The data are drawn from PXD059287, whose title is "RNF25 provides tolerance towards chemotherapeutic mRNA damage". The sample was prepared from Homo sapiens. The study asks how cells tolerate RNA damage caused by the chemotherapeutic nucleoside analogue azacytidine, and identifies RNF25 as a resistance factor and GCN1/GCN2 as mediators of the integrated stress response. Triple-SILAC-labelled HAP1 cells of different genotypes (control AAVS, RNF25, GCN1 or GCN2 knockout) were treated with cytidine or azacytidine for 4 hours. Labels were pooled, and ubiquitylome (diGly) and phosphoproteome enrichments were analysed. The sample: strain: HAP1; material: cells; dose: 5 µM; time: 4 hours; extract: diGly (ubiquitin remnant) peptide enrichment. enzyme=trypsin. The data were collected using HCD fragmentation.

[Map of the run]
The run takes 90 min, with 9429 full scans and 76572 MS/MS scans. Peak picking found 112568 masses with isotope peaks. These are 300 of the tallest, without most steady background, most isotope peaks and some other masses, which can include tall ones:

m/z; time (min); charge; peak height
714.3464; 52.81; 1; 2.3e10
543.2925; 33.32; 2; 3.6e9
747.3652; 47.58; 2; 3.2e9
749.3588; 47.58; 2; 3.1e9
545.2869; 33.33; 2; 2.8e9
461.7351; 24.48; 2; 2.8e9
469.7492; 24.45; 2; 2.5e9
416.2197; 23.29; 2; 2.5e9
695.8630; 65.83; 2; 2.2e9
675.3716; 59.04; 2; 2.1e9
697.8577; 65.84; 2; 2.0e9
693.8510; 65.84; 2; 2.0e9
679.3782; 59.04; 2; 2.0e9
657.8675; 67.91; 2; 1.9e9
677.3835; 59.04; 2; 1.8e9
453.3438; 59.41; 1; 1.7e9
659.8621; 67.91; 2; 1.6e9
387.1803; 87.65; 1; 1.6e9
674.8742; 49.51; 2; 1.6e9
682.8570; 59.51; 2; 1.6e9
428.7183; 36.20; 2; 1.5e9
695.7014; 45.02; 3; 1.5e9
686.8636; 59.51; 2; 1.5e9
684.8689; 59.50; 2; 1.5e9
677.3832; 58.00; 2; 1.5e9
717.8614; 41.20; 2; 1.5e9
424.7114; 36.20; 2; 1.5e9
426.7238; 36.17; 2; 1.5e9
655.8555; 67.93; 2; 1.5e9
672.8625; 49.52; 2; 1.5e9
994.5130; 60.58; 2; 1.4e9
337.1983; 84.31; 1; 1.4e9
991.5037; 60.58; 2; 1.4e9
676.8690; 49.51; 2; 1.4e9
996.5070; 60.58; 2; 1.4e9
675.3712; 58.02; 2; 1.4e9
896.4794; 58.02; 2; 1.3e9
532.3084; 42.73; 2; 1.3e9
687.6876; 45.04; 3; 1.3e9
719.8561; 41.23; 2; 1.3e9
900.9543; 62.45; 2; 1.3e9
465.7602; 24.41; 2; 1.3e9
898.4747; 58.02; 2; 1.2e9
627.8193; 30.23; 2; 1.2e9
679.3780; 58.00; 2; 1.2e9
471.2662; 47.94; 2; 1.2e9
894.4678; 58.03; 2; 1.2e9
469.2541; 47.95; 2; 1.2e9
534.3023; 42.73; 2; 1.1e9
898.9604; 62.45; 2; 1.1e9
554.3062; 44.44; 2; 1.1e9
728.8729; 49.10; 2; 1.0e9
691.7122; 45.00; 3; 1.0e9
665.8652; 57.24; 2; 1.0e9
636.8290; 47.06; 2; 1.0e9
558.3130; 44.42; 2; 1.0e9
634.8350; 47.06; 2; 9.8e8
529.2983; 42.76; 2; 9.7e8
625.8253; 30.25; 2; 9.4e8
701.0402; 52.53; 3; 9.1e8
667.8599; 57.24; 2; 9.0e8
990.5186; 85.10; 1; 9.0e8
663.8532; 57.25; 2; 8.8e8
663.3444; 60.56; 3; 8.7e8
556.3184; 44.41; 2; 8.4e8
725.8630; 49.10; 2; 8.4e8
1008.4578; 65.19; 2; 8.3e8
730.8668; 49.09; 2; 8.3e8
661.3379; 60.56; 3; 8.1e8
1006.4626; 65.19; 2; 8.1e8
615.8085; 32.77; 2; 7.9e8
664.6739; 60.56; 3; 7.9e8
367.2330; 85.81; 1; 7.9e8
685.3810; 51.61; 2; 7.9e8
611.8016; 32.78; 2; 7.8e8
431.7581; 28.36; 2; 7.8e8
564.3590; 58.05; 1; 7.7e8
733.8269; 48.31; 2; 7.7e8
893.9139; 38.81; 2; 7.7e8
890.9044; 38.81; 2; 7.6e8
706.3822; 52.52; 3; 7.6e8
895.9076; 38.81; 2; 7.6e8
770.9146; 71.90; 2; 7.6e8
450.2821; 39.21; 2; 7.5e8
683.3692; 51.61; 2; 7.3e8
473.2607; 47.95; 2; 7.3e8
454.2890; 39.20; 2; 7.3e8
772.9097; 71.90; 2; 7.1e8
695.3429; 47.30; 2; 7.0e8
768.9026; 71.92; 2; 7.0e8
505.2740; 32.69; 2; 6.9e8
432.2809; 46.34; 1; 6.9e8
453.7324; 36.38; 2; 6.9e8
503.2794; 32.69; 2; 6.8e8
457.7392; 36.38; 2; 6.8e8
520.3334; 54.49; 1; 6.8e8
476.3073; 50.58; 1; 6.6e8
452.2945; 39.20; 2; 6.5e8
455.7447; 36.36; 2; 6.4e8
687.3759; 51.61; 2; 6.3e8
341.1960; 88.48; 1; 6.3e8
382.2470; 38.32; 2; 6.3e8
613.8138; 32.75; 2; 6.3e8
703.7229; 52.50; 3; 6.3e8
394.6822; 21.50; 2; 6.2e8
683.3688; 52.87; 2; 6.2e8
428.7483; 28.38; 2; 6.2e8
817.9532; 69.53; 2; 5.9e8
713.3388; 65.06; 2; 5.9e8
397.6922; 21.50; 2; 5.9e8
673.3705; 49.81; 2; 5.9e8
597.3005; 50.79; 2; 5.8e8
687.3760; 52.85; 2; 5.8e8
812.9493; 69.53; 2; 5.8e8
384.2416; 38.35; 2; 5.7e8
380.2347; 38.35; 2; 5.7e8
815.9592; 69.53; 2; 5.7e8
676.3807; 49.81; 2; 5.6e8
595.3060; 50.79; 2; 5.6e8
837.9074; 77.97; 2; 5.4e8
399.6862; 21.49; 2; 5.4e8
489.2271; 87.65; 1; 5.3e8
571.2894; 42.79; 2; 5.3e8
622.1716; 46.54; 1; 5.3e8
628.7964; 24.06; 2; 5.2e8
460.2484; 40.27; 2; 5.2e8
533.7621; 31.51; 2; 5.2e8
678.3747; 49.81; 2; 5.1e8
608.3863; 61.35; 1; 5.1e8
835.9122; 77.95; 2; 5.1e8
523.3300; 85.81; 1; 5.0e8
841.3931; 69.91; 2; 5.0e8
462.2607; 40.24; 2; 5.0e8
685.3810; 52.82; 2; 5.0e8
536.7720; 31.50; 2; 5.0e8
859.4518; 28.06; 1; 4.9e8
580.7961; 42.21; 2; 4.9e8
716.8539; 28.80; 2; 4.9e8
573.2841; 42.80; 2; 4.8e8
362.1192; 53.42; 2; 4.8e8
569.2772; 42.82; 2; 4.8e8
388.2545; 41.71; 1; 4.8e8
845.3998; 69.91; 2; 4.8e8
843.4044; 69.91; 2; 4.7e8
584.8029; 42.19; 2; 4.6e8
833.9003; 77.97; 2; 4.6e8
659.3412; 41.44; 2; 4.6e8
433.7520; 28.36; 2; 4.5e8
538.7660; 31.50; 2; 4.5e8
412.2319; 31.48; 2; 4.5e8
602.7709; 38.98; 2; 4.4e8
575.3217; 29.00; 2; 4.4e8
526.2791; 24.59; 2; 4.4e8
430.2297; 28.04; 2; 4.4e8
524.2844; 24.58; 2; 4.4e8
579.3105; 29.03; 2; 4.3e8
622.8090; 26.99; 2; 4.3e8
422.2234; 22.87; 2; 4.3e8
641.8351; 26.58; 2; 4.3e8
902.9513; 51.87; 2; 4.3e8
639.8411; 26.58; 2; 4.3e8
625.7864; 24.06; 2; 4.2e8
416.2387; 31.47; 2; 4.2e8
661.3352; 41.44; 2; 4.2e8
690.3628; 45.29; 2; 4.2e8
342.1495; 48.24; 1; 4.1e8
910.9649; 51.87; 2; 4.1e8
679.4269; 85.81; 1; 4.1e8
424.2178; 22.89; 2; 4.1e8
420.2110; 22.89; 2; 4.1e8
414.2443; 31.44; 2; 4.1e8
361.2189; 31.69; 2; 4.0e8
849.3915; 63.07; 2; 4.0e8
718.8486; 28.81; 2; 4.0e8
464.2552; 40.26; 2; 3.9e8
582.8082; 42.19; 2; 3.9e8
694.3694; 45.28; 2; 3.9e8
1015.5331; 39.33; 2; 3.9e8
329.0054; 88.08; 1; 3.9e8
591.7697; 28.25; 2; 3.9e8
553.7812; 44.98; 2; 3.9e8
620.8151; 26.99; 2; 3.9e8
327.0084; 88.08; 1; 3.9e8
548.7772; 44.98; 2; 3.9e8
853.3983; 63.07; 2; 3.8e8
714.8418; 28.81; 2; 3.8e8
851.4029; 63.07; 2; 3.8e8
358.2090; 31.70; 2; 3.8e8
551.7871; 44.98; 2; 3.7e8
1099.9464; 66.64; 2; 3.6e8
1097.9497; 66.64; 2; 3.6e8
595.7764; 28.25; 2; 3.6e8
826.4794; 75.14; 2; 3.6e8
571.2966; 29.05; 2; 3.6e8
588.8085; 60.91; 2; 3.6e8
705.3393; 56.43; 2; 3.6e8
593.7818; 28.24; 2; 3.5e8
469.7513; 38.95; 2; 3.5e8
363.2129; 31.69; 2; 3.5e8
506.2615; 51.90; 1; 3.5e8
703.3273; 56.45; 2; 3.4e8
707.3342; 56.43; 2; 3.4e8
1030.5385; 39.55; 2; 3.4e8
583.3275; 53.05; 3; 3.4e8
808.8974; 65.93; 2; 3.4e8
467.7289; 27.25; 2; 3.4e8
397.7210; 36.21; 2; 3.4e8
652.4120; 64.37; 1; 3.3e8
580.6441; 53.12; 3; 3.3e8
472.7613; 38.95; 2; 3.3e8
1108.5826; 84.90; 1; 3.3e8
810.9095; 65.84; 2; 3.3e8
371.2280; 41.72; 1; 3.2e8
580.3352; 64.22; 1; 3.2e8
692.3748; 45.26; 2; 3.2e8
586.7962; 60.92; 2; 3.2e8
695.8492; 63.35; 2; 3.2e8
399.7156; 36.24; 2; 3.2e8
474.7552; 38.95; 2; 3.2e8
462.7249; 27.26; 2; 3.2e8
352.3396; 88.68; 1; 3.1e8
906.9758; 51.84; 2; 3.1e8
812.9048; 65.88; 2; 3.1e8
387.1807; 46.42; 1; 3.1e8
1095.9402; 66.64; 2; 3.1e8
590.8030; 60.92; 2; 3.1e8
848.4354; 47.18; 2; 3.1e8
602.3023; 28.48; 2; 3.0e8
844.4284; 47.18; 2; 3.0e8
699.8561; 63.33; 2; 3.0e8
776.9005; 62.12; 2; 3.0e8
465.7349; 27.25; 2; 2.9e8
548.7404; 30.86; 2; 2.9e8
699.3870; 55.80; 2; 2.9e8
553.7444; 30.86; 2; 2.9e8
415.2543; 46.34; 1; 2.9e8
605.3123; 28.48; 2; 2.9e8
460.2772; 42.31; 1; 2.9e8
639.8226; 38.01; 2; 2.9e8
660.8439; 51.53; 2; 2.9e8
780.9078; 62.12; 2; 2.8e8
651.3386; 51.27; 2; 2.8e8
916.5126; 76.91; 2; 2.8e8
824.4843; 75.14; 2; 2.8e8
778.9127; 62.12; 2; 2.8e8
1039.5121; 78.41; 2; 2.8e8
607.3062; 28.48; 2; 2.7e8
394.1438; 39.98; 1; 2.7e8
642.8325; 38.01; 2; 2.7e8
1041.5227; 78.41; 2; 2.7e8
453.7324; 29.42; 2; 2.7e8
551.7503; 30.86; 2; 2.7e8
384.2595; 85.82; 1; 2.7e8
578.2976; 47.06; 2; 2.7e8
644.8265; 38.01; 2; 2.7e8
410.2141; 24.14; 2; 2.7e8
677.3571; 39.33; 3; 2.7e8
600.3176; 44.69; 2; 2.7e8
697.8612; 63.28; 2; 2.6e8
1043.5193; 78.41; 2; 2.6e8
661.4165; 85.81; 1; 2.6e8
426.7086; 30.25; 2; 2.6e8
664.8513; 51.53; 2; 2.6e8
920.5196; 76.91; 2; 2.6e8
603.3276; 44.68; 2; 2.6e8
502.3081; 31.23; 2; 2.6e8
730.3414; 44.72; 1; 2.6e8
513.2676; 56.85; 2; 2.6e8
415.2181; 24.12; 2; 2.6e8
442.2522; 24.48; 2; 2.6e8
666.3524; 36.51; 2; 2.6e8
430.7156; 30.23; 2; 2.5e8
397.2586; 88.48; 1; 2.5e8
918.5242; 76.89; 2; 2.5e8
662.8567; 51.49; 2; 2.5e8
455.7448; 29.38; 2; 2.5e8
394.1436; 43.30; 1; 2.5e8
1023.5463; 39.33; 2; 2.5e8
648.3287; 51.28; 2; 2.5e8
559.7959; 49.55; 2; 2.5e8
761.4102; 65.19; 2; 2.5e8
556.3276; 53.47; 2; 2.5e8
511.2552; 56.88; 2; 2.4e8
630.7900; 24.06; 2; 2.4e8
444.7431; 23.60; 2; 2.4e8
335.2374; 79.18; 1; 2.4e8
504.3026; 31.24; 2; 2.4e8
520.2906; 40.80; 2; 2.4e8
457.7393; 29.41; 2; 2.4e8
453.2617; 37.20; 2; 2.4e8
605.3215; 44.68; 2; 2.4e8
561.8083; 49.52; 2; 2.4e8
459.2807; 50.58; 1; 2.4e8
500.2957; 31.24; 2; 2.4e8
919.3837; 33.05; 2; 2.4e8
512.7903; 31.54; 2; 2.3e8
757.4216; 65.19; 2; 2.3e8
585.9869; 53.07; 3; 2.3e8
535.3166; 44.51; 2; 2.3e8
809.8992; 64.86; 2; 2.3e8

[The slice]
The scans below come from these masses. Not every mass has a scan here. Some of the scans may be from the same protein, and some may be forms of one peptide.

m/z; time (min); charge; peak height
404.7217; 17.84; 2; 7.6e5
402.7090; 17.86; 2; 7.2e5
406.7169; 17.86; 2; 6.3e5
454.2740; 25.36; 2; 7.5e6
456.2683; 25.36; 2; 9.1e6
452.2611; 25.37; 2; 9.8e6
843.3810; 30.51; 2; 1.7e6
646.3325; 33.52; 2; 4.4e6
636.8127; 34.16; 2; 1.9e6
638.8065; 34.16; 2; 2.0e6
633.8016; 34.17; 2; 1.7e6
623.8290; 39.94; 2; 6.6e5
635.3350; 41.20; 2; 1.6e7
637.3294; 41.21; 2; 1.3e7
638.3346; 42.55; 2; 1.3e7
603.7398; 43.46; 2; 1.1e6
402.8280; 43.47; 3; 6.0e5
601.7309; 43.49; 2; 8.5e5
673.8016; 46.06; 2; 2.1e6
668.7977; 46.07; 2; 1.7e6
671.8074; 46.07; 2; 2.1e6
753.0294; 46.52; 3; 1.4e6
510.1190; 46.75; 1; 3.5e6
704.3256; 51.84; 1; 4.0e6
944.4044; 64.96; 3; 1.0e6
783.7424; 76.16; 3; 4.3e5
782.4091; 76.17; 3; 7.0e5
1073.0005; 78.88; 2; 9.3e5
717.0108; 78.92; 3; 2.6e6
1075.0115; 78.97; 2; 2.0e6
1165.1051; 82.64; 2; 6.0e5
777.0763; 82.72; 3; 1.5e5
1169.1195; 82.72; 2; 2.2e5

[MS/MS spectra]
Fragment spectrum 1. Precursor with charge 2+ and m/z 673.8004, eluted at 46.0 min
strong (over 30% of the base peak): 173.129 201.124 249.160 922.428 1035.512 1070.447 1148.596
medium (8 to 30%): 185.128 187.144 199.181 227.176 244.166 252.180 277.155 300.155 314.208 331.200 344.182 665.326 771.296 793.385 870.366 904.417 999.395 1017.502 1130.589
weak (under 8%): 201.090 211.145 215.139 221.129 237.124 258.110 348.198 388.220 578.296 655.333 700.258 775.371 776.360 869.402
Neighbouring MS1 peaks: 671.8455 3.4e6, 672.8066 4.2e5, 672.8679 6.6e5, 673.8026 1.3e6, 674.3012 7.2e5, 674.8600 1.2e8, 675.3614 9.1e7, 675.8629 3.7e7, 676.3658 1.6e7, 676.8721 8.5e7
Match: YLAEVAC[+125.0477]GDDR[+10.0083] [probable]
Matched peaks: 185.128 -> y1, 300.155 -> y2, 700.258 -> y5, 771.296 -> y6, 870.366 -> y7, 1070.447 -> y9, 277.155 -> b2, 249.160 -> a2

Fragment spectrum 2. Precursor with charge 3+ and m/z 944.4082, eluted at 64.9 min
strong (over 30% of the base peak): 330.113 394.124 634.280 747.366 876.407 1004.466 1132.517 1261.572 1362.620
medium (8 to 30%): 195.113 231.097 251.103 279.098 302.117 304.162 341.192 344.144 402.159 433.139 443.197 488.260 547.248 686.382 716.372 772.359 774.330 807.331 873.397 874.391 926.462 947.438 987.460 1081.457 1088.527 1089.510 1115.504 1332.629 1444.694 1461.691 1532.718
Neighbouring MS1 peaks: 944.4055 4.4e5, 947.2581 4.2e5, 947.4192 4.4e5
Match: YDDMATC[+125.0477]MK[+114.0429]AVTEQGAELSNEER via the M+1 peak [probable]
Matched peaks: 304.162 -> y2, 547.248 -> y4, 634.280 -> y5, 747.366 -> y6, 876.407 -> y7, 947.438 -> y8, 1004.466 -> y9, 1132.517 -> y10, 1261.572 -> y11, 1362.620 -> y12, 1461.691 -> y13, 1532.718 -> y14, 279.098 -> b2, 394.124 -> b3, 1115.504 -> y10-NH3, 251.103 -> a2, 231.097 -> int(TE), 302.117 -> int(TC[+125.0477]-CO), 330.113 -> int(TC[+125.0477]), 433.139 -> int(DDMA)

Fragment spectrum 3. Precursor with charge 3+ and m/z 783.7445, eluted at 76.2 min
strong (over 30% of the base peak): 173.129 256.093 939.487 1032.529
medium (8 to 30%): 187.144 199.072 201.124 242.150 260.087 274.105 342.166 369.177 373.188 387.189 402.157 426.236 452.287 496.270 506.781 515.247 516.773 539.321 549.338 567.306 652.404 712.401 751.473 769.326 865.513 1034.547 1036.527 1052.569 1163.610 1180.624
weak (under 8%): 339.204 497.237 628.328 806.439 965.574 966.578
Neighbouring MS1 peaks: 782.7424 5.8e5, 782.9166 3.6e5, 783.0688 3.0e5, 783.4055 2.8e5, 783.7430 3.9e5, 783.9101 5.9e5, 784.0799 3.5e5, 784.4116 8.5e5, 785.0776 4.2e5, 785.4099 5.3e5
Match: SPQLILVNM[+15.9949]ASFPEC[+125.0477]TAAAIK[+4.0251] [probable]
Matched peaks: 806.439 -> y7, 1032.529 -> y9, 516.773 -> y9^2, 426.236 -> b4, 539.321 -> b5, 652.404 -> b6, 751.473 -> b7, 865.513 -> b8

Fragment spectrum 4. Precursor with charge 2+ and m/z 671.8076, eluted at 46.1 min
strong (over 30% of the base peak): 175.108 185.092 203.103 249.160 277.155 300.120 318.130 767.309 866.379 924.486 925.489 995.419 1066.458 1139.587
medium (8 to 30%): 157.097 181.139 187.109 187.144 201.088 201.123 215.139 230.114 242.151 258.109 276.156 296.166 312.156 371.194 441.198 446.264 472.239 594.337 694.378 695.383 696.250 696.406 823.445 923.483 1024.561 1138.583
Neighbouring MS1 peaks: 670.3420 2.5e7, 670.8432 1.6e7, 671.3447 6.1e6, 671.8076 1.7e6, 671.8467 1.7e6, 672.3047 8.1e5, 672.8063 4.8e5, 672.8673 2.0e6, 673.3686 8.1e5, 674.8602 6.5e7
Against scan 1, the neutral mass is about 3.99 Da lighter. Shared peaks include that scan's b2. Moved by the same mass: that scan's y1 to 181.139, y2 to 296.166, y6 to 767.309, y7 to 866.379, y9 to 1066.458.
Match: YLAEVAC[+125.0477]GDDR[+6.0201] [probable]
Matched peaks: 181.139 -> y1, 296.166 -> y2, 767.309 -> y6, 866.379 -> y7, 995.419 -> y8, 1066.458 -> y9, 277.155 -> b2, 249.160 -> a2, 371.194 -> int(AEVA)

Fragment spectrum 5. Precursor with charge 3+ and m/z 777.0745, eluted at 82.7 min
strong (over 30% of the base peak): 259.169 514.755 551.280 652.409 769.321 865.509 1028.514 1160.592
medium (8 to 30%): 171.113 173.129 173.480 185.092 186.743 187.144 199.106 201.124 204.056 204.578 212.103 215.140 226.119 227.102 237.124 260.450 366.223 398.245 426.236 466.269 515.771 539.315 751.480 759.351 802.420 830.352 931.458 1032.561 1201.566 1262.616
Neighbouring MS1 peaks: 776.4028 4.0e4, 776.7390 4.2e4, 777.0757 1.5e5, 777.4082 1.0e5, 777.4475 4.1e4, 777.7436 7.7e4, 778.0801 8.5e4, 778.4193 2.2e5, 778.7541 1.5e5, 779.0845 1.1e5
Relative to scan 3, this peptide measures about 20.01 Da lighter. Shared peaks include scan 3's b4, b5, b6, b7 and b8.
Match: SPQLILVNMASFPEC[+125.0477]TAAAIK [probable]
Matched peaks: 802.420 -> y7, 931.458 -> y8, 1028.514 -> y9, 514.755 -> y9^2, 1262.616 -> y11, 185.092 -> b2, 426.236 -> b4, 539.315 -> b5, 652.409 -> b6, 751.480 -> b7, 865.509 -> b8

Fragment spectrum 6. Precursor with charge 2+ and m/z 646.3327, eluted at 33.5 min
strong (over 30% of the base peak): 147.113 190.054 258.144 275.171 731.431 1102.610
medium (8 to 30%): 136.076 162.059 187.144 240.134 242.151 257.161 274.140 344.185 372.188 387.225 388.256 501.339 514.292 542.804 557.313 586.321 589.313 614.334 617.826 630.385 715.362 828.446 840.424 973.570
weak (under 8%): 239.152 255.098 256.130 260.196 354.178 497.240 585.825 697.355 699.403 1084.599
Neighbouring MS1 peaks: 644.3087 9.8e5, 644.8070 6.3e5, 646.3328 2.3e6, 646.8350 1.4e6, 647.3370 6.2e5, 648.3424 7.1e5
Match: [Acetyl]-M[Oxidation]EK[GG]TELIQK [secure]
Matched peaks: 147.113 -> y1, 275.171 -> y2, 388.256 -> y3, 501.339 -> y4, 630.385 -> y5, 731.431 -> y6, 973.570 -> y7, 1102.610 -> y8, 190.054 -> b1, 257.161 -> y2-H2O, 258.144 -> y2-NH3, 1084.599 -> y8-H2O, 542.804 -> y8-H2O^2, 255.098 -> b2-CH4SO, 497.240 -> b3-CH4SO, 162.059 -> a1, 614.334 -> p-CH4SO^2, 242.151 -> int(IQ), 344.185 -> int(TEL), 354.178 -> int(EK[GG]-H2O), 372.188 -> int(EK[GG]), 586.321 -> int(K[GG]TEL)

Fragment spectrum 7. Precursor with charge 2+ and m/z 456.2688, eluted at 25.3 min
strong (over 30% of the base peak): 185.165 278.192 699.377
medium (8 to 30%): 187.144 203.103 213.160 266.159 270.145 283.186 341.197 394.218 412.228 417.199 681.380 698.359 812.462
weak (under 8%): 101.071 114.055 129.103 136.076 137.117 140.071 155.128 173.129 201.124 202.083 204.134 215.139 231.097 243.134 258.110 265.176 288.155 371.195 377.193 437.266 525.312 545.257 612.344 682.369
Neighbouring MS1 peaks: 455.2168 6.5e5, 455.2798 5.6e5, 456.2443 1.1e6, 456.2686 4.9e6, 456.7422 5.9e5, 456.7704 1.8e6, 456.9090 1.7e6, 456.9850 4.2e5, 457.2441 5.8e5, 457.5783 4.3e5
Match: VISSIEQK[Label:13C(6)15N(2)] [favoured]; else VLSSIEQK[Label:13C(6)15N(2)] [outside chance]
Leucine and isoleucine cannot be told apart here.
Matched peaks for the first candidate: 155.128 -> y1, 283.186 -> y2, 412.228 -> y3, 525.312 -> y4, 612.344 -> y5, 699.377 -> y6, 812.462 -> y7, 213.160 -> b2, 137.117 -> y1-H2O, 265.176 -> y2-H2O, 266.159 -> y2-NH3, 394.218 -> y3-H2O, 185.165 -> a2, 173.129 -> int(IS-CO), 201.124 -> int(IS), 215.139 -> int(IE-CO), 243.134 -> int(IE), 258.110 -> int(EQ), 270.145 -> int(ISS-H2O), 288.155 -> int(ISS), 371.195 -> int(IEQ), 417.199 -> int(SSIE), 101.071 -> Q immonium

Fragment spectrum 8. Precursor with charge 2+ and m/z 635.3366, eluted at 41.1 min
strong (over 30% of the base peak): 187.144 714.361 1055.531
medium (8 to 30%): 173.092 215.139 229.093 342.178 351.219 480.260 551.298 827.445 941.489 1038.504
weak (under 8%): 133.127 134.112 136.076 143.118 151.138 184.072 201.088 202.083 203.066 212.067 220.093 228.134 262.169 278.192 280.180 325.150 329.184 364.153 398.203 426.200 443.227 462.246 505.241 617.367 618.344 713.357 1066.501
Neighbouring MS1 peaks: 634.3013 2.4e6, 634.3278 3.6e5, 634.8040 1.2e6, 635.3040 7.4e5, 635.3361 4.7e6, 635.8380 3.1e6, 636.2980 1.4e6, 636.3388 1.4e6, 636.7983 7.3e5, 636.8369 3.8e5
Match: TLNNLYAEAEK[Label:2H(4)] [secure]
Matched peaks: 151.138 -> y1, 280.180 -> y2, 351.219 -> y3, 480.260 -> y4, 551.298 -> y5, 714.361 -> y6, 827.445 -> y7, 941.489 -> y8, 1055.531 -> y9, 215.139 -> b2, 329.184 -> b3, 443.227 -> b4, 133.127 -> y1-H2O, 134.112 -> y1-NH3, 262.169 -> y2-H2O, 462.246 -> y4-H2O, 1038.504 -> y9-NH3, 426.200 -> b4-NH3, 187.144 -> a2, 173.092 -> int(AE-CO), 201.088 -> int(AE), 228.134 -> int(LN), 229.093 -> int(NN), 342.178 -> int(LNN), 364.153 -> int(YAE), 505.241 -> int(NNLY), 136.076 -> Y immonium

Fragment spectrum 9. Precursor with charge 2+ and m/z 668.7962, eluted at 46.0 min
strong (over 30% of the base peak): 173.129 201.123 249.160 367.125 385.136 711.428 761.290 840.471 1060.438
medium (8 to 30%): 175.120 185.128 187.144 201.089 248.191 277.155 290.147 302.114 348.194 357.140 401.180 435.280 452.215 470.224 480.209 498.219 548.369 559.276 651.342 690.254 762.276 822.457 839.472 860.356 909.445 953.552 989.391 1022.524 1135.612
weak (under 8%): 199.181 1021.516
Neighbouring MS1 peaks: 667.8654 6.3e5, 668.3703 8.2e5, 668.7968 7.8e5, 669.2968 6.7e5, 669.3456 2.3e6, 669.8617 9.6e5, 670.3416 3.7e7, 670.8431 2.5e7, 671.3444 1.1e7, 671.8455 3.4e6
Against scan 4, this peptide measures about 6.02 Da lighter. Shared peaks include scan 4's b2. Shifted by that mass: scan 4's y1 to 175.120, y2 to 290.147, y6 to 761.290, y7 to 860.356, y8 to 989.391.
Match: YLAEVAC[+125.0477]GDDR [probable]
Matched peaks: 175.120 -> y1, 290.147 -> y2, 690.254 -> y5, 761.290 -> y6, 860.356 -> y7, 989.391 -> y8, 1060.438 -> y9, 277.155 -> b2, 348.194 -> b3, 249.160 -> a2

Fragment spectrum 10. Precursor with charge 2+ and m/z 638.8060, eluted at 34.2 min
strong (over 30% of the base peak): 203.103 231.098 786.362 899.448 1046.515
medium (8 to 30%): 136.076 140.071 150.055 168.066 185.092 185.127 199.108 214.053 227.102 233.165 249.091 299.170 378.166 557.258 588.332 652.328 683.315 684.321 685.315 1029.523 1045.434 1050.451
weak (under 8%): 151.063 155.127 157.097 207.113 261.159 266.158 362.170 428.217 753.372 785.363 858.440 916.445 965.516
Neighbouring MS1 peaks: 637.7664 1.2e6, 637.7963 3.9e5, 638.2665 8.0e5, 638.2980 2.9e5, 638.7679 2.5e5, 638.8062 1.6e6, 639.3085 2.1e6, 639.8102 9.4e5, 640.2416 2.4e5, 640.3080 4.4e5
Match: TEFITQEENR[Label:13C(6)15N(4)] [secure]
Matched peaks: 185.127 -> y1, 299.170 -> y2, 428.217 -> y3, 557.258 -> y4, 685.315 -> y5, 786.362 -> y6, 899.448 -> y7, 1046.515 -> y8, 231.098 -> b2, 378.166 -> b3, 203.103 -> a2, 233.165 -> int(FI-CO), 261.159 -> int(FI)

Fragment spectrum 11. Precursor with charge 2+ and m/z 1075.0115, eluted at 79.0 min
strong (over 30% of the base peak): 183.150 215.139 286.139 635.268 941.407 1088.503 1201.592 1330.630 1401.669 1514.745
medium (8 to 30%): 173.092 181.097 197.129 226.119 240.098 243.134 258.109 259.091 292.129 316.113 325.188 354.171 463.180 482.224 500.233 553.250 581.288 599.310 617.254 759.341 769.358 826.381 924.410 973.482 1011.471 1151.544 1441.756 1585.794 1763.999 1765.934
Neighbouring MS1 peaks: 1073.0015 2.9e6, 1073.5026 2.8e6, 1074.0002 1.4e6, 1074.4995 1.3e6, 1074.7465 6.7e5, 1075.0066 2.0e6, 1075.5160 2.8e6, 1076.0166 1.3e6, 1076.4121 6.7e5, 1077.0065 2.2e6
Match: TAFDEAIAELDTLNEDSYK[Label:2H(4)] [secure]
Matched peaks: 759.341 -> y6, 973.482 -> y8, 1088.503 -> y9, 1201.592 -> y10, 1330.630 -> y11, 1401.669 -> y12, 1514.745 -> y13, 1585.794 -> y14, 173.092 -> b2, 635.268 -> b6, 617.254 -> b6-H2O, 316.113 -> int(DEA), 463.180 -> int(AFDE)

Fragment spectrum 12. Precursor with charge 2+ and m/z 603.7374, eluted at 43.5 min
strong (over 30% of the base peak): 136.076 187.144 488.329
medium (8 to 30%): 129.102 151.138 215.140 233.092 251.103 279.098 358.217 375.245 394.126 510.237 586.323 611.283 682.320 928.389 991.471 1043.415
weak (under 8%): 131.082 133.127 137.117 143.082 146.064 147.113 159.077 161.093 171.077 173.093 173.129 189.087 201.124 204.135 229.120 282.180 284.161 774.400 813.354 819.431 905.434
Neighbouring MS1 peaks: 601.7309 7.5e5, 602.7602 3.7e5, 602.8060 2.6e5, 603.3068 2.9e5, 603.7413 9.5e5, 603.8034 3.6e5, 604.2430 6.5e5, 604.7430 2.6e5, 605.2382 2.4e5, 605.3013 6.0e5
Match: YDDMATC[+125.0477]MK[+4.0251] [probable]
Matched peaks: 151.138 -> y1, 282.180 -> y2, 510.237 -> y3, 611.283 -> y4, 682.320 -> y5, 813.354 -> y6, 928.389 -> y7, 1043.415 -> y8, 279.098 -> b2, 394.126 -> b3, 133.127 -> y1-H2O, 251.103 -> a2, 173.093 -> int(AT), 136.076 -> Y immonium

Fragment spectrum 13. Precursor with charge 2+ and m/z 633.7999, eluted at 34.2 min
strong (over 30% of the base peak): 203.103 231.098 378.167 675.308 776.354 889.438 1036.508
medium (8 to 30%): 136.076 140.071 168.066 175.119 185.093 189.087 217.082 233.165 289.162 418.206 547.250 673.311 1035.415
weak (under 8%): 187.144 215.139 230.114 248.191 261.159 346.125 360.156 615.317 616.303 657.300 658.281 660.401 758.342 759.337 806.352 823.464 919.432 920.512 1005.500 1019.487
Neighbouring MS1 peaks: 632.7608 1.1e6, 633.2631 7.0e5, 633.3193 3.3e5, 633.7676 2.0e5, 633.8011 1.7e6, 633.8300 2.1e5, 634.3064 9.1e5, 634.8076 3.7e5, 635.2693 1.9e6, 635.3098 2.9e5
Against scan 10, the neutral mass is about 10.01 Da lighter. Shared peaks include that scan's b2 and b3. Moved by the same mass: scan 10's y1 to 175.119, y2 to 289.162, y3 to 418.206, y4 to 547.250, y5 to 675.308.
Match: TEFITQEENR [secure]
Matched peaks: 175.119 -> y1, 289.162 -> y2, 418.206 -> y3, 547.250 -> y4, 675.308 -> y5, 776.354 -> y6, 889.438 -> y7, 1036.508 -> y8, 231.098 -> b2, 378.167 -> b3, 657.300 -> y5-H2O, 658.281 -> y5-NH3, 758.342 -> y6-H2O, 1019.487 -> y8-NH3, 360.156 -> b3-H2O, 203.103 -> a2, 187.144 -> int(IT-CO), 215.139 -> int(IT), 230.114 -> int(TQ), 233.165 -> int(FI-CO), 261.159 -> int(FI)

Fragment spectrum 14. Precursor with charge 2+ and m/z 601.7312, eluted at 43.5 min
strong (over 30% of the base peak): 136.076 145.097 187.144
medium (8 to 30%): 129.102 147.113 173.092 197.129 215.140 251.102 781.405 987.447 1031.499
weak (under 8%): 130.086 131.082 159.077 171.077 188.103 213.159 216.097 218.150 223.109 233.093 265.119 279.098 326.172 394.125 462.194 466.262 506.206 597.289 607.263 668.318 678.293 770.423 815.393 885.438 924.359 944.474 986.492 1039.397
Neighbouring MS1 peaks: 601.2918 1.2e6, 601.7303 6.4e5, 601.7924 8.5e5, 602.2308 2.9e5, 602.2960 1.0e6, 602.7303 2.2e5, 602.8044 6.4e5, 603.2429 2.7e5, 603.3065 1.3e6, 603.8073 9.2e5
Relative to scan 12, the neutral mass is about 4.01 Da lighter. Recurring here: that scan's b2 and b3. Moved by the same mass: that scan's y4 to 607.263, y5 to 678.293, y7 to 924.359, y8 to 1039.397.
Match: YDDMATC[+125.0477]MK [probable]
Matched peaks: 147.113 -> y1, 506.206 -> y3, 607.263 -> y4, 678.293 -> y5, 924.359 -> y7, 1039.397 -> y8, 279.098 -> b2, 394.125 -> b3, 129.102 -> y1-H2O, 130.086 -> y1-NH3, 251.102 -> a2, 136.076 -> Y immonium

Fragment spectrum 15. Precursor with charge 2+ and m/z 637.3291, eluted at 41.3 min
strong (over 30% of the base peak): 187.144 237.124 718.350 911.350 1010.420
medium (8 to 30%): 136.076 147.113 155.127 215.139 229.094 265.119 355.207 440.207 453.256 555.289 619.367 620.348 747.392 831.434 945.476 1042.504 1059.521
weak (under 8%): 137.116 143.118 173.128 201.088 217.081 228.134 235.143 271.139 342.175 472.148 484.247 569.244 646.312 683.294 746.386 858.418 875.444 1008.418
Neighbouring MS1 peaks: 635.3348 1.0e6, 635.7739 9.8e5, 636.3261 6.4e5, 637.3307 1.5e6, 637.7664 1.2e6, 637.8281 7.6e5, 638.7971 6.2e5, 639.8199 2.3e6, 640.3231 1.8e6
Against scan 8, this peptide measures about 3.99 Da heavier. Shared peaks include that scan's b2. Shifted by that mass: that scan's y1 to 155.127, y3 to 355.207, y4 to 484.247, y5 to 555.289, y6 to 718.350.
Match: TLNNLYAEAEK[Label:13C(6)15N(2)] [secure]
Matched peaks: 155.127 -> y1, 355.207 -> y3, 484.247 -> y4, 555.289 -> y5, 718.350 -> y6, 831.434 -> y7, 945.476 -> y8, 1059.521 -> y9, 215.139 -> b2, 137.116 -> y1-H2O, 187.144 -> a2, 201.088 -> int(AE), 228.134 -> int(LN), 229.094 -> int(NN), 342.175 -> int(LNN), 136.076 -> Y immonium

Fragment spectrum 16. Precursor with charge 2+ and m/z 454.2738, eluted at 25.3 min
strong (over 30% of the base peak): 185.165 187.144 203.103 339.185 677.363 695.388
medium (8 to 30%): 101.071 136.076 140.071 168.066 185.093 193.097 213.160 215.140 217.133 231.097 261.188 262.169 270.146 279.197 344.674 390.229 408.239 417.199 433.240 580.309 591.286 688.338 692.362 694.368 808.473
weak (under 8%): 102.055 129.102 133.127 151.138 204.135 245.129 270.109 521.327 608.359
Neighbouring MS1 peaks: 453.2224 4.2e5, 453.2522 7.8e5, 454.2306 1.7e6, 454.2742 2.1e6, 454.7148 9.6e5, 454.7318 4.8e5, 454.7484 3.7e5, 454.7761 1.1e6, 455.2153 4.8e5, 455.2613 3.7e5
Match: VISSIEQK[Label:2H(4)] [favoured]; else VLSSIEQK[Label:2H(4)] [outside chance]
Leucine and isoleucine cannot be told apart here.
Matched peaks for the first candidate: 151.138 -> y1, 279.197 -> y2, 408.239 -> y3, 521.327 -> y4, 608.359 -> y5, 695.388 -> y6, 808.473 -> y7, 213.160 -> b2, 133.127 -> y1-H2O, 261.188 -> y2-H2O, 262.169 -> y2-NH3, 390.229 -> y3-H2O, 185.165 -> a2, 417.199 -> int(SSIE), 101.071 -> Q immonium, 102.055 -> E immonium

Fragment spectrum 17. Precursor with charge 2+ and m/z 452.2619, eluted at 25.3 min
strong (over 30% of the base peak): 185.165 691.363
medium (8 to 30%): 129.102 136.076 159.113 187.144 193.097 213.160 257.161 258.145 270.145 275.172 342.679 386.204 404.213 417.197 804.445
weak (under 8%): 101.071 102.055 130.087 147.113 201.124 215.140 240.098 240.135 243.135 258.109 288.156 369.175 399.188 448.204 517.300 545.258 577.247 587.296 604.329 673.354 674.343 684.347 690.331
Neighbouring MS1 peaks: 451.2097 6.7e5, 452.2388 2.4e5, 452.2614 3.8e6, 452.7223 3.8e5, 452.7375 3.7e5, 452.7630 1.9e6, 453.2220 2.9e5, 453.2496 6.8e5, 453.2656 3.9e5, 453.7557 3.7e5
Match: VISSIEQK [probable]; else VLSSIEQK [outside chance]
Leucine and isoleucine cannot be told apart here.
Matched peaks for the first candidate: 147.113 -> y1, 275.172 -> y2, 404.213 -> y3, 517.300 -> y4, 604.329 -> y5, 691.363 -> y6, 804.445 -> y7, 213.160 -> b2, 129.102 -> y1-H2O, 130.087 -> y1-NH3, 257.161 -> y2-H2O, 258.145 -> y2-NH3, 386.204 -> y3-H2O, 673.354 -> y6-H2O, 185.165 -> a2, 201.124 -> int(IS), 215.140 -> int(IE-CO), 240.098 -> int(EQ-H2O), 243.135 -> int(IE), 258.109 -> int(EQ), 270.145 -> int(ISS-H2O), 288.156 -> int(ISS), 417.197 -> int(SSIE), 101.071 -> Q immonium, 102.055 -> E immonium

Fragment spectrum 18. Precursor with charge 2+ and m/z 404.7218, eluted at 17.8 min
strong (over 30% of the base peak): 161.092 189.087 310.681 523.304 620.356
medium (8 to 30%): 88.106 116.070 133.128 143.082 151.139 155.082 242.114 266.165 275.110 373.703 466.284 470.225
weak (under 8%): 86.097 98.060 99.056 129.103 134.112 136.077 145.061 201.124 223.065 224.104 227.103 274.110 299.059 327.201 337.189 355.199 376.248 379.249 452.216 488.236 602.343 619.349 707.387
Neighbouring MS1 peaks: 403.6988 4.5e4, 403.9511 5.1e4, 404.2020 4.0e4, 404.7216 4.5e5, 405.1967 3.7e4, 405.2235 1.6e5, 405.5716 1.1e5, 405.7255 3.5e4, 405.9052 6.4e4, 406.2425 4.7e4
Match: TSPGSLDK[Label:2H(4)] [secure]
Matched peaks: 151.139 -> y1, 266.165 -> y2, 379.249 -> y3, 466.284 -> y4, 523.304 -> y5, 620.356 -> y6, 310.681 -> y6^2, 707.387 -> y7, 189.087 -> b2, 133.128 -> y1-H2O, 134.112 -> y1-NH3, 602.343 -> y6-H2O, 161.092 -> a2, 145.061 -> int(GS), 155.082 -> int(PG), 201.124 -> int(SL), 224.104 -> int(SPG-H2O), 242.114 -> int(SPG), 355.199 -> int(PGSL), 470.225 -> int(PGSLD), 86.097 -> L/I immonium

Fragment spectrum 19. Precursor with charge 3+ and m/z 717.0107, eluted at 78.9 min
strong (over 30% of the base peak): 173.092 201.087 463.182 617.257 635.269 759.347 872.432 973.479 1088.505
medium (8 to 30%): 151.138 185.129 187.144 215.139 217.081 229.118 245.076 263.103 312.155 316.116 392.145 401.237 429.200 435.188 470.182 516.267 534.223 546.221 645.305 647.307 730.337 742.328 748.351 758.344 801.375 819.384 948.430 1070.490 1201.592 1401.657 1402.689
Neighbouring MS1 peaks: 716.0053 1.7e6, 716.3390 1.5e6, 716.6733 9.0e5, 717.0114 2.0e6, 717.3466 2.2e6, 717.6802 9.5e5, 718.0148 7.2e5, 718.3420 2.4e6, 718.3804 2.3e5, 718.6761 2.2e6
Same neutral mass as scan 11, in a different charge state and at about the same time. Shared peaks include scan 11's b2, b6, y6, y8, y9, y10 and y12.
Match: TAFDEAIAELDTLNEDSYK[Label:2H(4)] [secure]
Matched peaks: 151.138 -> y1, 401.237 -> y3, 645.305 -> y5, 759.347 -> y6, 872.432 -> y7, 973.479 -> y8, 1088.505 -> y9, 1201.592 -> y10, 1401.657 -> y12, 173.092 -> b2, 435.188 -> b4, 635.269 -> b6, 748.351 -> b7, 819.384 -> b8, 948.430 -> b9, 742.328 -> y6-NH3, 1070.490 -> y9-H2O, 546.221 -> b5-H2O, 617.257 -> b6-H2O, 730.337 -> b7-H2O, 801.375 -> b8-H2O, 185.129 -> int(AI), 187.144 -> int(TL-CO), 201.087 -> int(EA), 215.139 -> int(TL), 217.081 -> int(DT), 229.118 -> int(LD), 245.076 -> int(DE), 263.103 -> int(FD), 316.116 -> int(DEA), 392.145 -> int(FDE), 429.200 -> int(DEAI), 463.182 -> int(AFDE)

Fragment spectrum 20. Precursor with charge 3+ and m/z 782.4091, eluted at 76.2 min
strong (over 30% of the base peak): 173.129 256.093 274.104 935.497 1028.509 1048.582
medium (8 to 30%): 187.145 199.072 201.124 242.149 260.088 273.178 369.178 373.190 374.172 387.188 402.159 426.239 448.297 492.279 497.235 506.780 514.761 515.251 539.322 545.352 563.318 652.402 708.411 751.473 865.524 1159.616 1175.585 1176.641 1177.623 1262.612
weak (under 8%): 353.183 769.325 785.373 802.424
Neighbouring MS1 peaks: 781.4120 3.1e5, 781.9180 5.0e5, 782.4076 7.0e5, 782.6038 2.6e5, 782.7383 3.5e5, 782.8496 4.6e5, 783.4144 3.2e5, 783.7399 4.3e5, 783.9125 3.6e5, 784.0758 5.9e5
Compared with scan 3, this peptide measures about 4.01 Da lighter. The peaks in common include that scan's b4, b5, b6, b7 and b8. Shifted by that mass, divided by the ion's charge: that scan's y7 to 802.424, y9 to 1028.509, y9^2 to 514.761.
Match: SPQLILVNM[+15.9949]ASFPEC[+125.0477]TAAAIK [probable]
Matched peaks: 802.424 -> y7, 1028.509 -> y9, 514.761 -> y9^2, 1175.585 -> y10, 1262.612 -> y11, 426.239 -> b4, 539.322 -> b5, 652.402 -> b6, 751.473 -> b7, 865.524 -> b8, 785.373 -> y7-NH3, 374.172 -> int(FPE)

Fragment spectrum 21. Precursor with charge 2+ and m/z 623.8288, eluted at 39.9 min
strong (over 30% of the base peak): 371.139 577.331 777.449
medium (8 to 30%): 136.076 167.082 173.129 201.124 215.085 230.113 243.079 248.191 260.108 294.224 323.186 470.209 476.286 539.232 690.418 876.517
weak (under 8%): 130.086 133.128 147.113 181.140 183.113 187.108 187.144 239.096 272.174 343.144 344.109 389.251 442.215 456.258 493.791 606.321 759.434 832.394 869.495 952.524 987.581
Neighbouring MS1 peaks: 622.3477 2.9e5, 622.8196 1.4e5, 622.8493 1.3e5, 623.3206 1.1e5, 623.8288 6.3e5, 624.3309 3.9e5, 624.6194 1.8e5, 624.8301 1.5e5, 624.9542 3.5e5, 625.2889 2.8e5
Match: [Gln->pyro-Glu]-QMQVSLTSK[GG]K [secure]
Matched peaks: 147.113 -> y1, 389.251 -> y2, 476.286 -> y3, 577.331 -> y4, 690.418 -> y5, 777.449 -> y6, 876.517 -> y7, 243.079 -> b2, 371.139 -> b3, 470.209 -> b4, 130.086 -> y1-NH3, 759.434 -> y6-H2O, 493.791 -> y8-H2O^2, 539.232 -> b5-H2O, 215.085 -> a2, 343.144 -> a3, 442.215 -> a4, 173.129 -> int(SL-CO), 183.113 -> int(SL-H2O), 187.108 -> int(VS), 201.124 -> int(SL), 260.108 -> int(MQ)

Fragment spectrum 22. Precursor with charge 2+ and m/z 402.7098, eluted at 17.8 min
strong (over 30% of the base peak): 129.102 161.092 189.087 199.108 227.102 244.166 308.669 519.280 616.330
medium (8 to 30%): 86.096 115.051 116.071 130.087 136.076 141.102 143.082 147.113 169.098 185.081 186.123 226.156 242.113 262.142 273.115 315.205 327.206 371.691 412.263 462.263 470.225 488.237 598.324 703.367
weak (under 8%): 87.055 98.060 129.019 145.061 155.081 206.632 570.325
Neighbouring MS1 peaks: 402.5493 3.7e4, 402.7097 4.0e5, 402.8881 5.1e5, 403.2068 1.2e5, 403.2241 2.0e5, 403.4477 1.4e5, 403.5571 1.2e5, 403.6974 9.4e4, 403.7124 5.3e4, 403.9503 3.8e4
Relative to scan 18, the neutral mass is about 4.02 Da lighter. Recurring here: that scan's b2. Moved by the same mass: that scan's y1 to 147.113, y2 to 262.142, y4 to 462.263, y5 to 519.280, y6 to 616.330.
Match: TSPGSLDK [secure]
Matched peaks: 147.113 -> y1, 262.142 -> y2, 462.263 -> y4, 519.280 -> y5, 616.330 -> y6, 308.669 -> y6^2, 703.367 -> y7, 189.087 -> b2, 129.102 -> y1-H2O, 130.087 -> y1-NH3, 598.324 -> y6-H2O, 161.092 -> a2, 145.061 -> int(GS), 155.081 -> int(PG), 242.113 -> int(SPG), 470.225 -> int(PGSLD), 86.096 -> L/I immonium

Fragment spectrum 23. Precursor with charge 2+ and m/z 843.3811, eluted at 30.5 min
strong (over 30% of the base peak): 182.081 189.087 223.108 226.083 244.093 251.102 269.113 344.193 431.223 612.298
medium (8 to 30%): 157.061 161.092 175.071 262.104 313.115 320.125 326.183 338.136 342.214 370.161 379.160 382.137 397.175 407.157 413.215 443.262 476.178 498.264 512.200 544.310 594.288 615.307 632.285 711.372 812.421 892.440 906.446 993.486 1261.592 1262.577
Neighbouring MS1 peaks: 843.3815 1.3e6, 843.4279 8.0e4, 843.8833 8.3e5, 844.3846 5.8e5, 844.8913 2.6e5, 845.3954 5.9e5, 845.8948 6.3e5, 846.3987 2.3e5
Match: SSSYSSSSTTVK[GG]TSY [secure]
Matched peaks: 182.081 -> y1, 269.113 -> y2, 370.161 -> y3, 612.298 -> y4, 711.372 -> y5, 812.421 -> y6, 1261.592 -> y11, 175.071 -> b2, 262.104 -> b3, 512.200 -> b5, 251.102 -> y2-H2O, 594.288 -> y4-H2O, 157.061 -> b2-H2O, 244.093 -> b3-H2O, 407.157 -> b4-H2O, 161.092 -> int(ST-CO), 189.087 -> int(ST), 320.125 -> int(SSY-H2O), 326.183 -> int(K[GG]T-H2O), 338.136 -> int(SSY), 342.214 -> int(VK[GG]), 344.193 -> int(K[GG]T), 413.215 -> int(K[GG]TS-H2O), 431.223 -> int(K[GG]TS), 443.262 -> int(TVK[GG]), 544.310 -> int(TTVK[GG])

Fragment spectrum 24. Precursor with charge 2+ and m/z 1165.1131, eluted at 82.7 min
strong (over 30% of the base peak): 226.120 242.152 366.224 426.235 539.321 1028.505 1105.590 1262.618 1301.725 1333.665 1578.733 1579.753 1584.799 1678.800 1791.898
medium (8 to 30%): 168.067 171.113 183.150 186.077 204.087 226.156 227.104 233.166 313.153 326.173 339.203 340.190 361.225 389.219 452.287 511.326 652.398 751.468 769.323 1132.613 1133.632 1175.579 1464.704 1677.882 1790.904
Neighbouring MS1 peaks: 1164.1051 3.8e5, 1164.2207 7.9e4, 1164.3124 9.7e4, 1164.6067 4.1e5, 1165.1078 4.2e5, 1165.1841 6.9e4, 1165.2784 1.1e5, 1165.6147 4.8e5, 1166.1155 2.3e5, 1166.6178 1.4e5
The same neutral mass as scan 5, at another charge and at about the same time. Recurring here: scan 5's b4, b5, b6, b7, y9 and y11.
Match: SPQLILVNMASFPEC[+125.0477]TAAAIK [probable]
Matched peaks: 1028.505 -> y9, 1175.579 -> y10, 1262.618 -> y11, 1333.665 -> y12, 1464.704 -> y13, 1578.733 -> y14, 1790.904 -> y16, 313.153 -> b3, 426.235 -> b4, 539.321 -> b5, 652.398 -> b6, 751.468 -> b7, 511.326 -> a5, 339.203 -> int(PQL), 452.287 -> int(PQLI), 1791.898 -> y16 iso1

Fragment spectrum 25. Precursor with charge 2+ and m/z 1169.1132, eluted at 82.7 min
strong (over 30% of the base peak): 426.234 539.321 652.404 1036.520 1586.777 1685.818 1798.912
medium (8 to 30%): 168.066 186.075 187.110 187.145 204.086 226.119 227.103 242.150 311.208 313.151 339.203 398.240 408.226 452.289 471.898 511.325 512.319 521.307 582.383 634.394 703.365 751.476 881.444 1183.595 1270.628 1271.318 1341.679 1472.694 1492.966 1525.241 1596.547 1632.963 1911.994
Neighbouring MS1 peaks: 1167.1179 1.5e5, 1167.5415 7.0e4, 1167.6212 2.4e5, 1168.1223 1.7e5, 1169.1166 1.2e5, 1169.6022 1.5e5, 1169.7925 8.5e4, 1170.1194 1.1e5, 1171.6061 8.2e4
Compared with scan 24, this peptide measures about 8.00 Da heavier. The peaks in common include scan 24's b3, b4, b5, b6 and b7. Shifted by that mass: scan 24's y9 to 1036.520, y10 to 1183.595, y11 to 1270.628, y12 to 1341.679, y13 to 1472.694.
Match: SPQLILVNMASFPEC[+125.0477]TAAAIK[+8.0142] [probable]
Matched peaks: 1036.520 -> y9, 1183.595 -> y10, 1270.628 -> y11, 1341.679 -> y12, 1472.694 -> y13, 1685.818 -> y15, 1798.912 -> y16, 1911.994 -> y17, 313.151 -> b3, 426.234 -> b4, 539.321 -> b5, 652.404 -> b6, 751.476 -> b7, 408.226 -> b4-H2O, 521.307 -> b5-H2O, 634.394 -> b6-H2O, 398.240 -> a4, 511.325 -> a5, 226.119 -> int(PQ), 227.103 -> int(PE), 242.150 -> int(QL), 339.203 -> int(PQL), 452.289 -> int(PQLI)

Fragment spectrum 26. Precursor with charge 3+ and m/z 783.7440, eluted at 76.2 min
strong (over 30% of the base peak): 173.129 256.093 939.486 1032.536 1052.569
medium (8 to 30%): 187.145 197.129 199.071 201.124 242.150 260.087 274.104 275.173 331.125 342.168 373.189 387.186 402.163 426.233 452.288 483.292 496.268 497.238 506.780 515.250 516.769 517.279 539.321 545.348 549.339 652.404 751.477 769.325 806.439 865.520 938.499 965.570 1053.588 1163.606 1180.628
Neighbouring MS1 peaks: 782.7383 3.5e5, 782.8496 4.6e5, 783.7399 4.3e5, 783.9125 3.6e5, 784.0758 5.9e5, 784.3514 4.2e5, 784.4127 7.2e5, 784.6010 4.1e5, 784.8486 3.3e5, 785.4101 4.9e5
The same precursor as scan 3 and at about the same time. The peaks in common include that scan's b4, b5, b6, b7, b8, y7, y9 and y9^2.
Match: SPQLILVNM[+15.9949]ASFPEC[+125.0477]TAAAIK[+4.0251] [probable]
Matched peaks: 806.439 -> y7, 1032.536 -> y9, 516.769 -> y9^2, 426.233 -> b4, 539.321 -> b5, 652.404 -> b6, 751.477 -> b7, 865.520 -> b8, 452.288 -> int(PQLI)

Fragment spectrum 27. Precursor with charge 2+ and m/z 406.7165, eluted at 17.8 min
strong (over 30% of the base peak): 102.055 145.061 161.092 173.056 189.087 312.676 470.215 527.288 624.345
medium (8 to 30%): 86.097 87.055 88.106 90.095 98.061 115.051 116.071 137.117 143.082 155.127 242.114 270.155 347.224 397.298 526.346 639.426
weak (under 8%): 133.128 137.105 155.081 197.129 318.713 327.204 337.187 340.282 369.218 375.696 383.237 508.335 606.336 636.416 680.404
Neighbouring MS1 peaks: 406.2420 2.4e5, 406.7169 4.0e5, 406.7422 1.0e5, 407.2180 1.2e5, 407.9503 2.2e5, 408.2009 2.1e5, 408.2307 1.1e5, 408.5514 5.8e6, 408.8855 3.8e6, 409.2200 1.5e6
Compared with scan 22, this peptide measures about 8.01 Da heavier. Recurring here: that scan's b2. Shifted by that mass, divided by the ion's charge: that scan's y1 to 155.127, y2 to 270.155, y5 to 527.288, y6 to 624.345, y6^2 to 312.676.
Match: TSPGSLDK[Label:13C(6)15N(2)] [secure]
Matched peaks: 155.127 -> y1, 270.155 -> y2, 383.237 -> y3, 527.288 -> y5, 624.345 -> y6, 312.676 -> y6^2, 189.087 -> b2, 137.117 -> y1-H2O, 606.336 -> y6-H2O, 161.092 -> a2, 145.061 -> int(GS), 155.081 -> int(PG), 242.114 -> int(SPG), 86.097 -> L/I immonium

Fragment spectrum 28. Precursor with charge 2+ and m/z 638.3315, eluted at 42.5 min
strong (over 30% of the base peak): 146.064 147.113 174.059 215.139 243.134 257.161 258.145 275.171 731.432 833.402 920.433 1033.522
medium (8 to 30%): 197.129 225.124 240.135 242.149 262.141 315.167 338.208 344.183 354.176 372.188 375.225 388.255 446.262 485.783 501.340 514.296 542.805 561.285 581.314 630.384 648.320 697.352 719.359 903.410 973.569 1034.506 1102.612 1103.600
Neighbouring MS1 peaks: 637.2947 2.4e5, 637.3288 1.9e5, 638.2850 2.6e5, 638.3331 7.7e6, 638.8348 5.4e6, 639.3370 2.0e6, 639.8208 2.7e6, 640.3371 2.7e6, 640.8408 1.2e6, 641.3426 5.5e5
Compared with scan 6, the neutral mass is about 16.00 Da lighter. Shared peaks include that scan's y1, y2, y3, y4, y5, y6, y7 and y8.
Match: [Acetyl]-MEK[GG]TELIQK [secure]
Matched peaks: 147.113 -> y1, 275.171 -> y2, 388.255 -> y3, 501.340 -> y4, 630.384 -> y5, 731.432 -> y6, 973.569 -> y7, 1102.612 -> y8, 174.059 -> b1, 257.161 -> y2-H2O, 258.145 -> y2-NH3, 542.805 -> y8-H2O^2, 146.064 -> a1, 344.183 -> int(TEL)

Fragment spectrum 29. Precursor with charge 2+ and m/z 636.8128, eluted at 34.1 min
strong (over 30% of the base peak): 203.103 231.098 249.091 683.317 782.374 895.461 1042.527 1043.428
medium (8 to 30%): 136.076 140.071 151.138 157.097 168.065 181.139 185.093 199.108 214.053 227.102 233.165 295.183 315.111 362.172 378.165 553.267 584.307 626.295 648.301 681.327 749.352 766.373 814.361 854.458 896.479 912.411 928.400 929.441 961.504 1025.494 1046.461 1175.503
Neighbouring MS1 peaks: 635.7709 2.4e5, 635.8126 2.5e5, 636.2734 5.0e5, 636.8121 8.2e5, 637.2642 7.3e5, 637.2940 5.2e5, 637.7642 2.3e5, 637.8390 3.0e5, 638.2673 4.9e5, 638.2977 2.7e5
Against scan 13, the neutral mass is about 6.03 Da heavier. Recurring here: that scan's b2 and b3. Moved by the same mass: scan 13's y1 to 181.139, y2 to 295.183, y4 to 553.267, y5 to 681.327, y6 to 782.374.
Match: TEFITQEENR[Label:13C(6)] [secure]
Matched peaks: 181.139 -> y1, 295.183 -> y2, 553.267 -> y4, 681.327 -> y5, 782.374 -> y6, 895.461 -> y7, 1042.527 -> y8, 231.098 -> b2, 378.165 -> b3, 1025.494 -> y8-NH3, 203.103 -> a2

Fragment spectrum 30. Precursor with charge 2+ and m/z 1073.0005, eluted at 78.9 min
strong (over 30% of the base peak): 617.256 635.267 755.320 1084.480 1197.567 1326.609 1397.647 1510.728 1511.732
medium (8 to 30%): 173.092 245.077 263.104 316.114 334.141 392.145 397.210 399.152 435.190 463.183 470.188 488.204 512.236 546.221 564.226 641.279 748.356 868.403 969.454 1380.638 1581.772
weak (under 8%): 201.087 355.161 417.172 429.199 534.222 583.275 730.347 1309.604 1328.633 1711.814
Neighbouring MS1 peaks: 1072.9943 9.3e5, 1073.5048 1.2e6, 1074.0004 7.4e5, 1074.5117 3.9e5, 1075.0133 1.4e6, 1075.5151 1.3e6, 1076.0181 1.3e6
Compared with scan 11, the neutral mass is about 4.02 Da lighter. The peaks in common include that scan's b2 and b6. Moved by the same mass: scan 11's y6 to 755.320, y8 to 969.454, y9 to 1084.480, y10 to 1197.567, y11 to 1326.609.
Match: TAFDEAIAELDTLNEDSYK [secure]
Matched peaks: 397.210 -> y3, 512.236 -> y4, 641.279 -> y5, 755.320 -> y6, 868.403 -> y7, 969.454 -> y8, 1084.480 -> y9, 1197.567 -> y10, 1326.609 -> y11, 1397.647 -> y12, 1510.728 -> y13, 1581.772 -> y14, 173.092 -> b2, 435.190 -> b4, 564.226 -> b5, 635.267 -> b6, 748.356 -> b7, 546.221 -> b5-H2O, 617.256 -> b6-H2O, 730.347 -> b7-H2O, 201.087 -> int(EA), 245.077 -> int(DE), 263.104 -> int(FD), 316.114 -> int(DEA), 334.141 -> int(AFD), 392.145 -> int(FDE), 429.199 -> int(DEAI), 463.183 -> int(AFDE), 1511.732 -> y13 iso1

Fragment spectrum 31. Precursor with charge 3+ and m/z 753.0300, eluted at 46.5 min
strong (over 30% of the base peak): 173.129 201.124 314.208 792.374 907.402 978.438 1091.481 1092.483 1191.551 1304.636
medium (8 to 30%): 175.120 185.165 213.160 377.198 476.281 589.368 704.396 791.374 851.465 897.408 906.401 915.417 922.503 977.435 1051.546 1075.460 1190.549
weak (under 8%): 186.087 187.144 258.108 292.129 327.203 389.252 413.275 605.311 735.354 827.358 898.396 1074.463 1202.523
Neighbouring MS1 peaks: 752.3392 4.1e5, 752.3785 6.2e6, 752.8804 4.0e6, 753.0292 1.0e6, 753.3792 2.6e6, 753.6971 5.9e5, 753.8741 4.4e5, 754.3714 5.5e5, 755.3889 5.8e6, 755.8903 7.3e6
Match: QTIDNSQGAYQEAFDISK[GG]K [probable]
Matched peaks: 389.252 -> y2, 476.281 -> y3, 589.368 -> y4, 704.396 -> y5, 851.465 -> y6, 922.503 -> y7, 1051.546 -> y8, 915.417 -> b9, 827.358 -> b8-NH3, 897.408 -> b9-H2O, 898.396 -> b9-NH3

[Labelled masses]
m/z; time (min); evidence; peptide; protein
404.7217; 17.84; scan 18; TSPGSLDK[Label:2H(4)]; MRRF
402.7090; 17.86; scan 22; TSPGSLDK; MRRF
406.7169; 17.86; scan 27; TSPGSLDK[Label:13C(6)15N(2)]; MRRF
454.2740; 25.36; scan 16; VISSIEQK[Label:2H(4)] (I or L uncertain); YWHAQ (or a close relative)
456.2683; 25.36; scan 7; VISSIEQK[Label:13C(6)15N(2)] (I or L uncertain); YWHAQ (or a close relative)
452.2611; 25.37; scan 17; VISSIEQK; YWHAQ (or a close relative)
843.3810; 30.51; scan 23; SSSYSSSSTTVK[GG]TSY; F2RL1
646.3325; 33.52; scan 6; [Acetyl]-M[Oxidation]EK[GG]TELIQK; YWHAQ
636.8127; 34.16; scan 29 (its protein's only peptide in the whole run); TEFITQEENR[Label:13C(6)]; DBF4 (rests on one peptide)
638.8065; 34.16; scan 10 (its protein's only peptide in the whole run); TEFITQEENR[Label:13C(6)15N(4)]; DBF4 (rests on one peptide)
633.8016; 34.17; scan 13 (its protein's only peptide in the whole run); TEFITQEENR; DBF4 (rests on one peptide)
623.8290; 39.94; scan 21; [Gln->pyro-Glu]-QMQVSLTSK[GG]K; F2RL1
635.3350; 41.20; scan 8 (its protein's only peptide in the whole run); TLNNLYAEAEK[Label:2H(4)]; GOLGA7 (rests on one peptide)
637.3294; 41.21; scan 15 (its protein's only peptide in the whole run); TLNNLYAEAEK[Label:13C(6)15N(2)]; GOLGA7 (rests on one peptide)
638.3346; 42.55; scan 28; [Acetyl]-MEK[GG]TELIQK; YWHAQ
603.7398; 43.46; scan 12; YDDMATC[+125.0477]MK[+4.0251]; YWHAQ
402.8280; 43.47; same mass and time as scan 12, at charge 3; YDDMATC[+125.0477]MK[+4.0251]; YWHAQ
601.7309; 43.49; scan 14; YDDMATC[+125.0477]MK; YWHAQ
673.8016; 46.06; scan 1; YLAEVAC[+125.0477]GDDR[+10.0083]; YWHAQ
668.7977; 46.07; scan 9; YLAEVAC[+125.0477]GDDR; YWHAQ
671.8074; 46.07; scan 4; YLAEVAC[+125.0477]GDDR[+6.0201]; YWHAQ
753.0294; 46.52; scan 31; QTIDNSQGAYQEAFDISK[GG]K; YWHAQ
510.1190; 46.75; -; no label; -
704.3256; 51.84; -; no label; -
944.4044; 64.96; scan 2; YDDMATC[+125.0477]MK[+114.0429]AVTEQGAELSNEER via the M+1 peak; YWHAQ
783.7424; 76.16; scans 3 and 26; SPQLILVNM[+15.9949]ASFPEC[+125.0477]TAAAIK[+4.0251]; MRRF
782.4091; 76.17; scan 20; SPQLILVNM[+15.9949]ASFPEC[+125.0477]TAAAIK; MRRF
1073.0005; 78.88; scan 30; TAFDEAIAELDTLNEDSYK; YWHAQ
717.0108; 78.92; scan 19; TAFDEAIAELDTLNEDSYK[Label:2H(4)]; YWHAQ
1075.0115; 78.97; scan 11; TAFDEAIAELDTLNEDSYK[Label:2H(4)]; YWHAQ
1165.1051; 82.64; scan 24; SPQLILVNMASFPEC[+125.0477]TAAAIK; MRRF
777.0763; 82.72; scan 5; SPQLILVNMASFPEC[+125.0477]TAAAIK; MRRF
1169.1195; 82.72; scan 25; SPQLILVNMASFPEC[+125.0477]TAAAIK[+8.0142]; MRRF

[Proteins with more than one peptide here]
- Scans 1, 2, 4, 6, 7, 9, 11, 12, 14, 16, 17, 19, 28, 30 and 31: 7 peptides of 14-3-3 protein theta (YWHAQ, P27348). These scans cover residues 1-9, 19-41, 61-68, 128-138, 140-158 and 194-212 of its 245 residues. 1 of the peptides could also come from a close relative.
- Scans 3, 5, 18, 20, 22, 24, 25, 26 and 27: 2 peptides of Ribosome-recycling factor, mitochondrial (MRRF, Q96E11). These scans cover residues 111-118 and 140-160 of its 262 residues.
- Scans 21 and 23: 2 peptides of Proteinase-activated receptor 2 (F2RL1, P55085). These scans cover residues 369-378 and 383-397 of its 397 residues.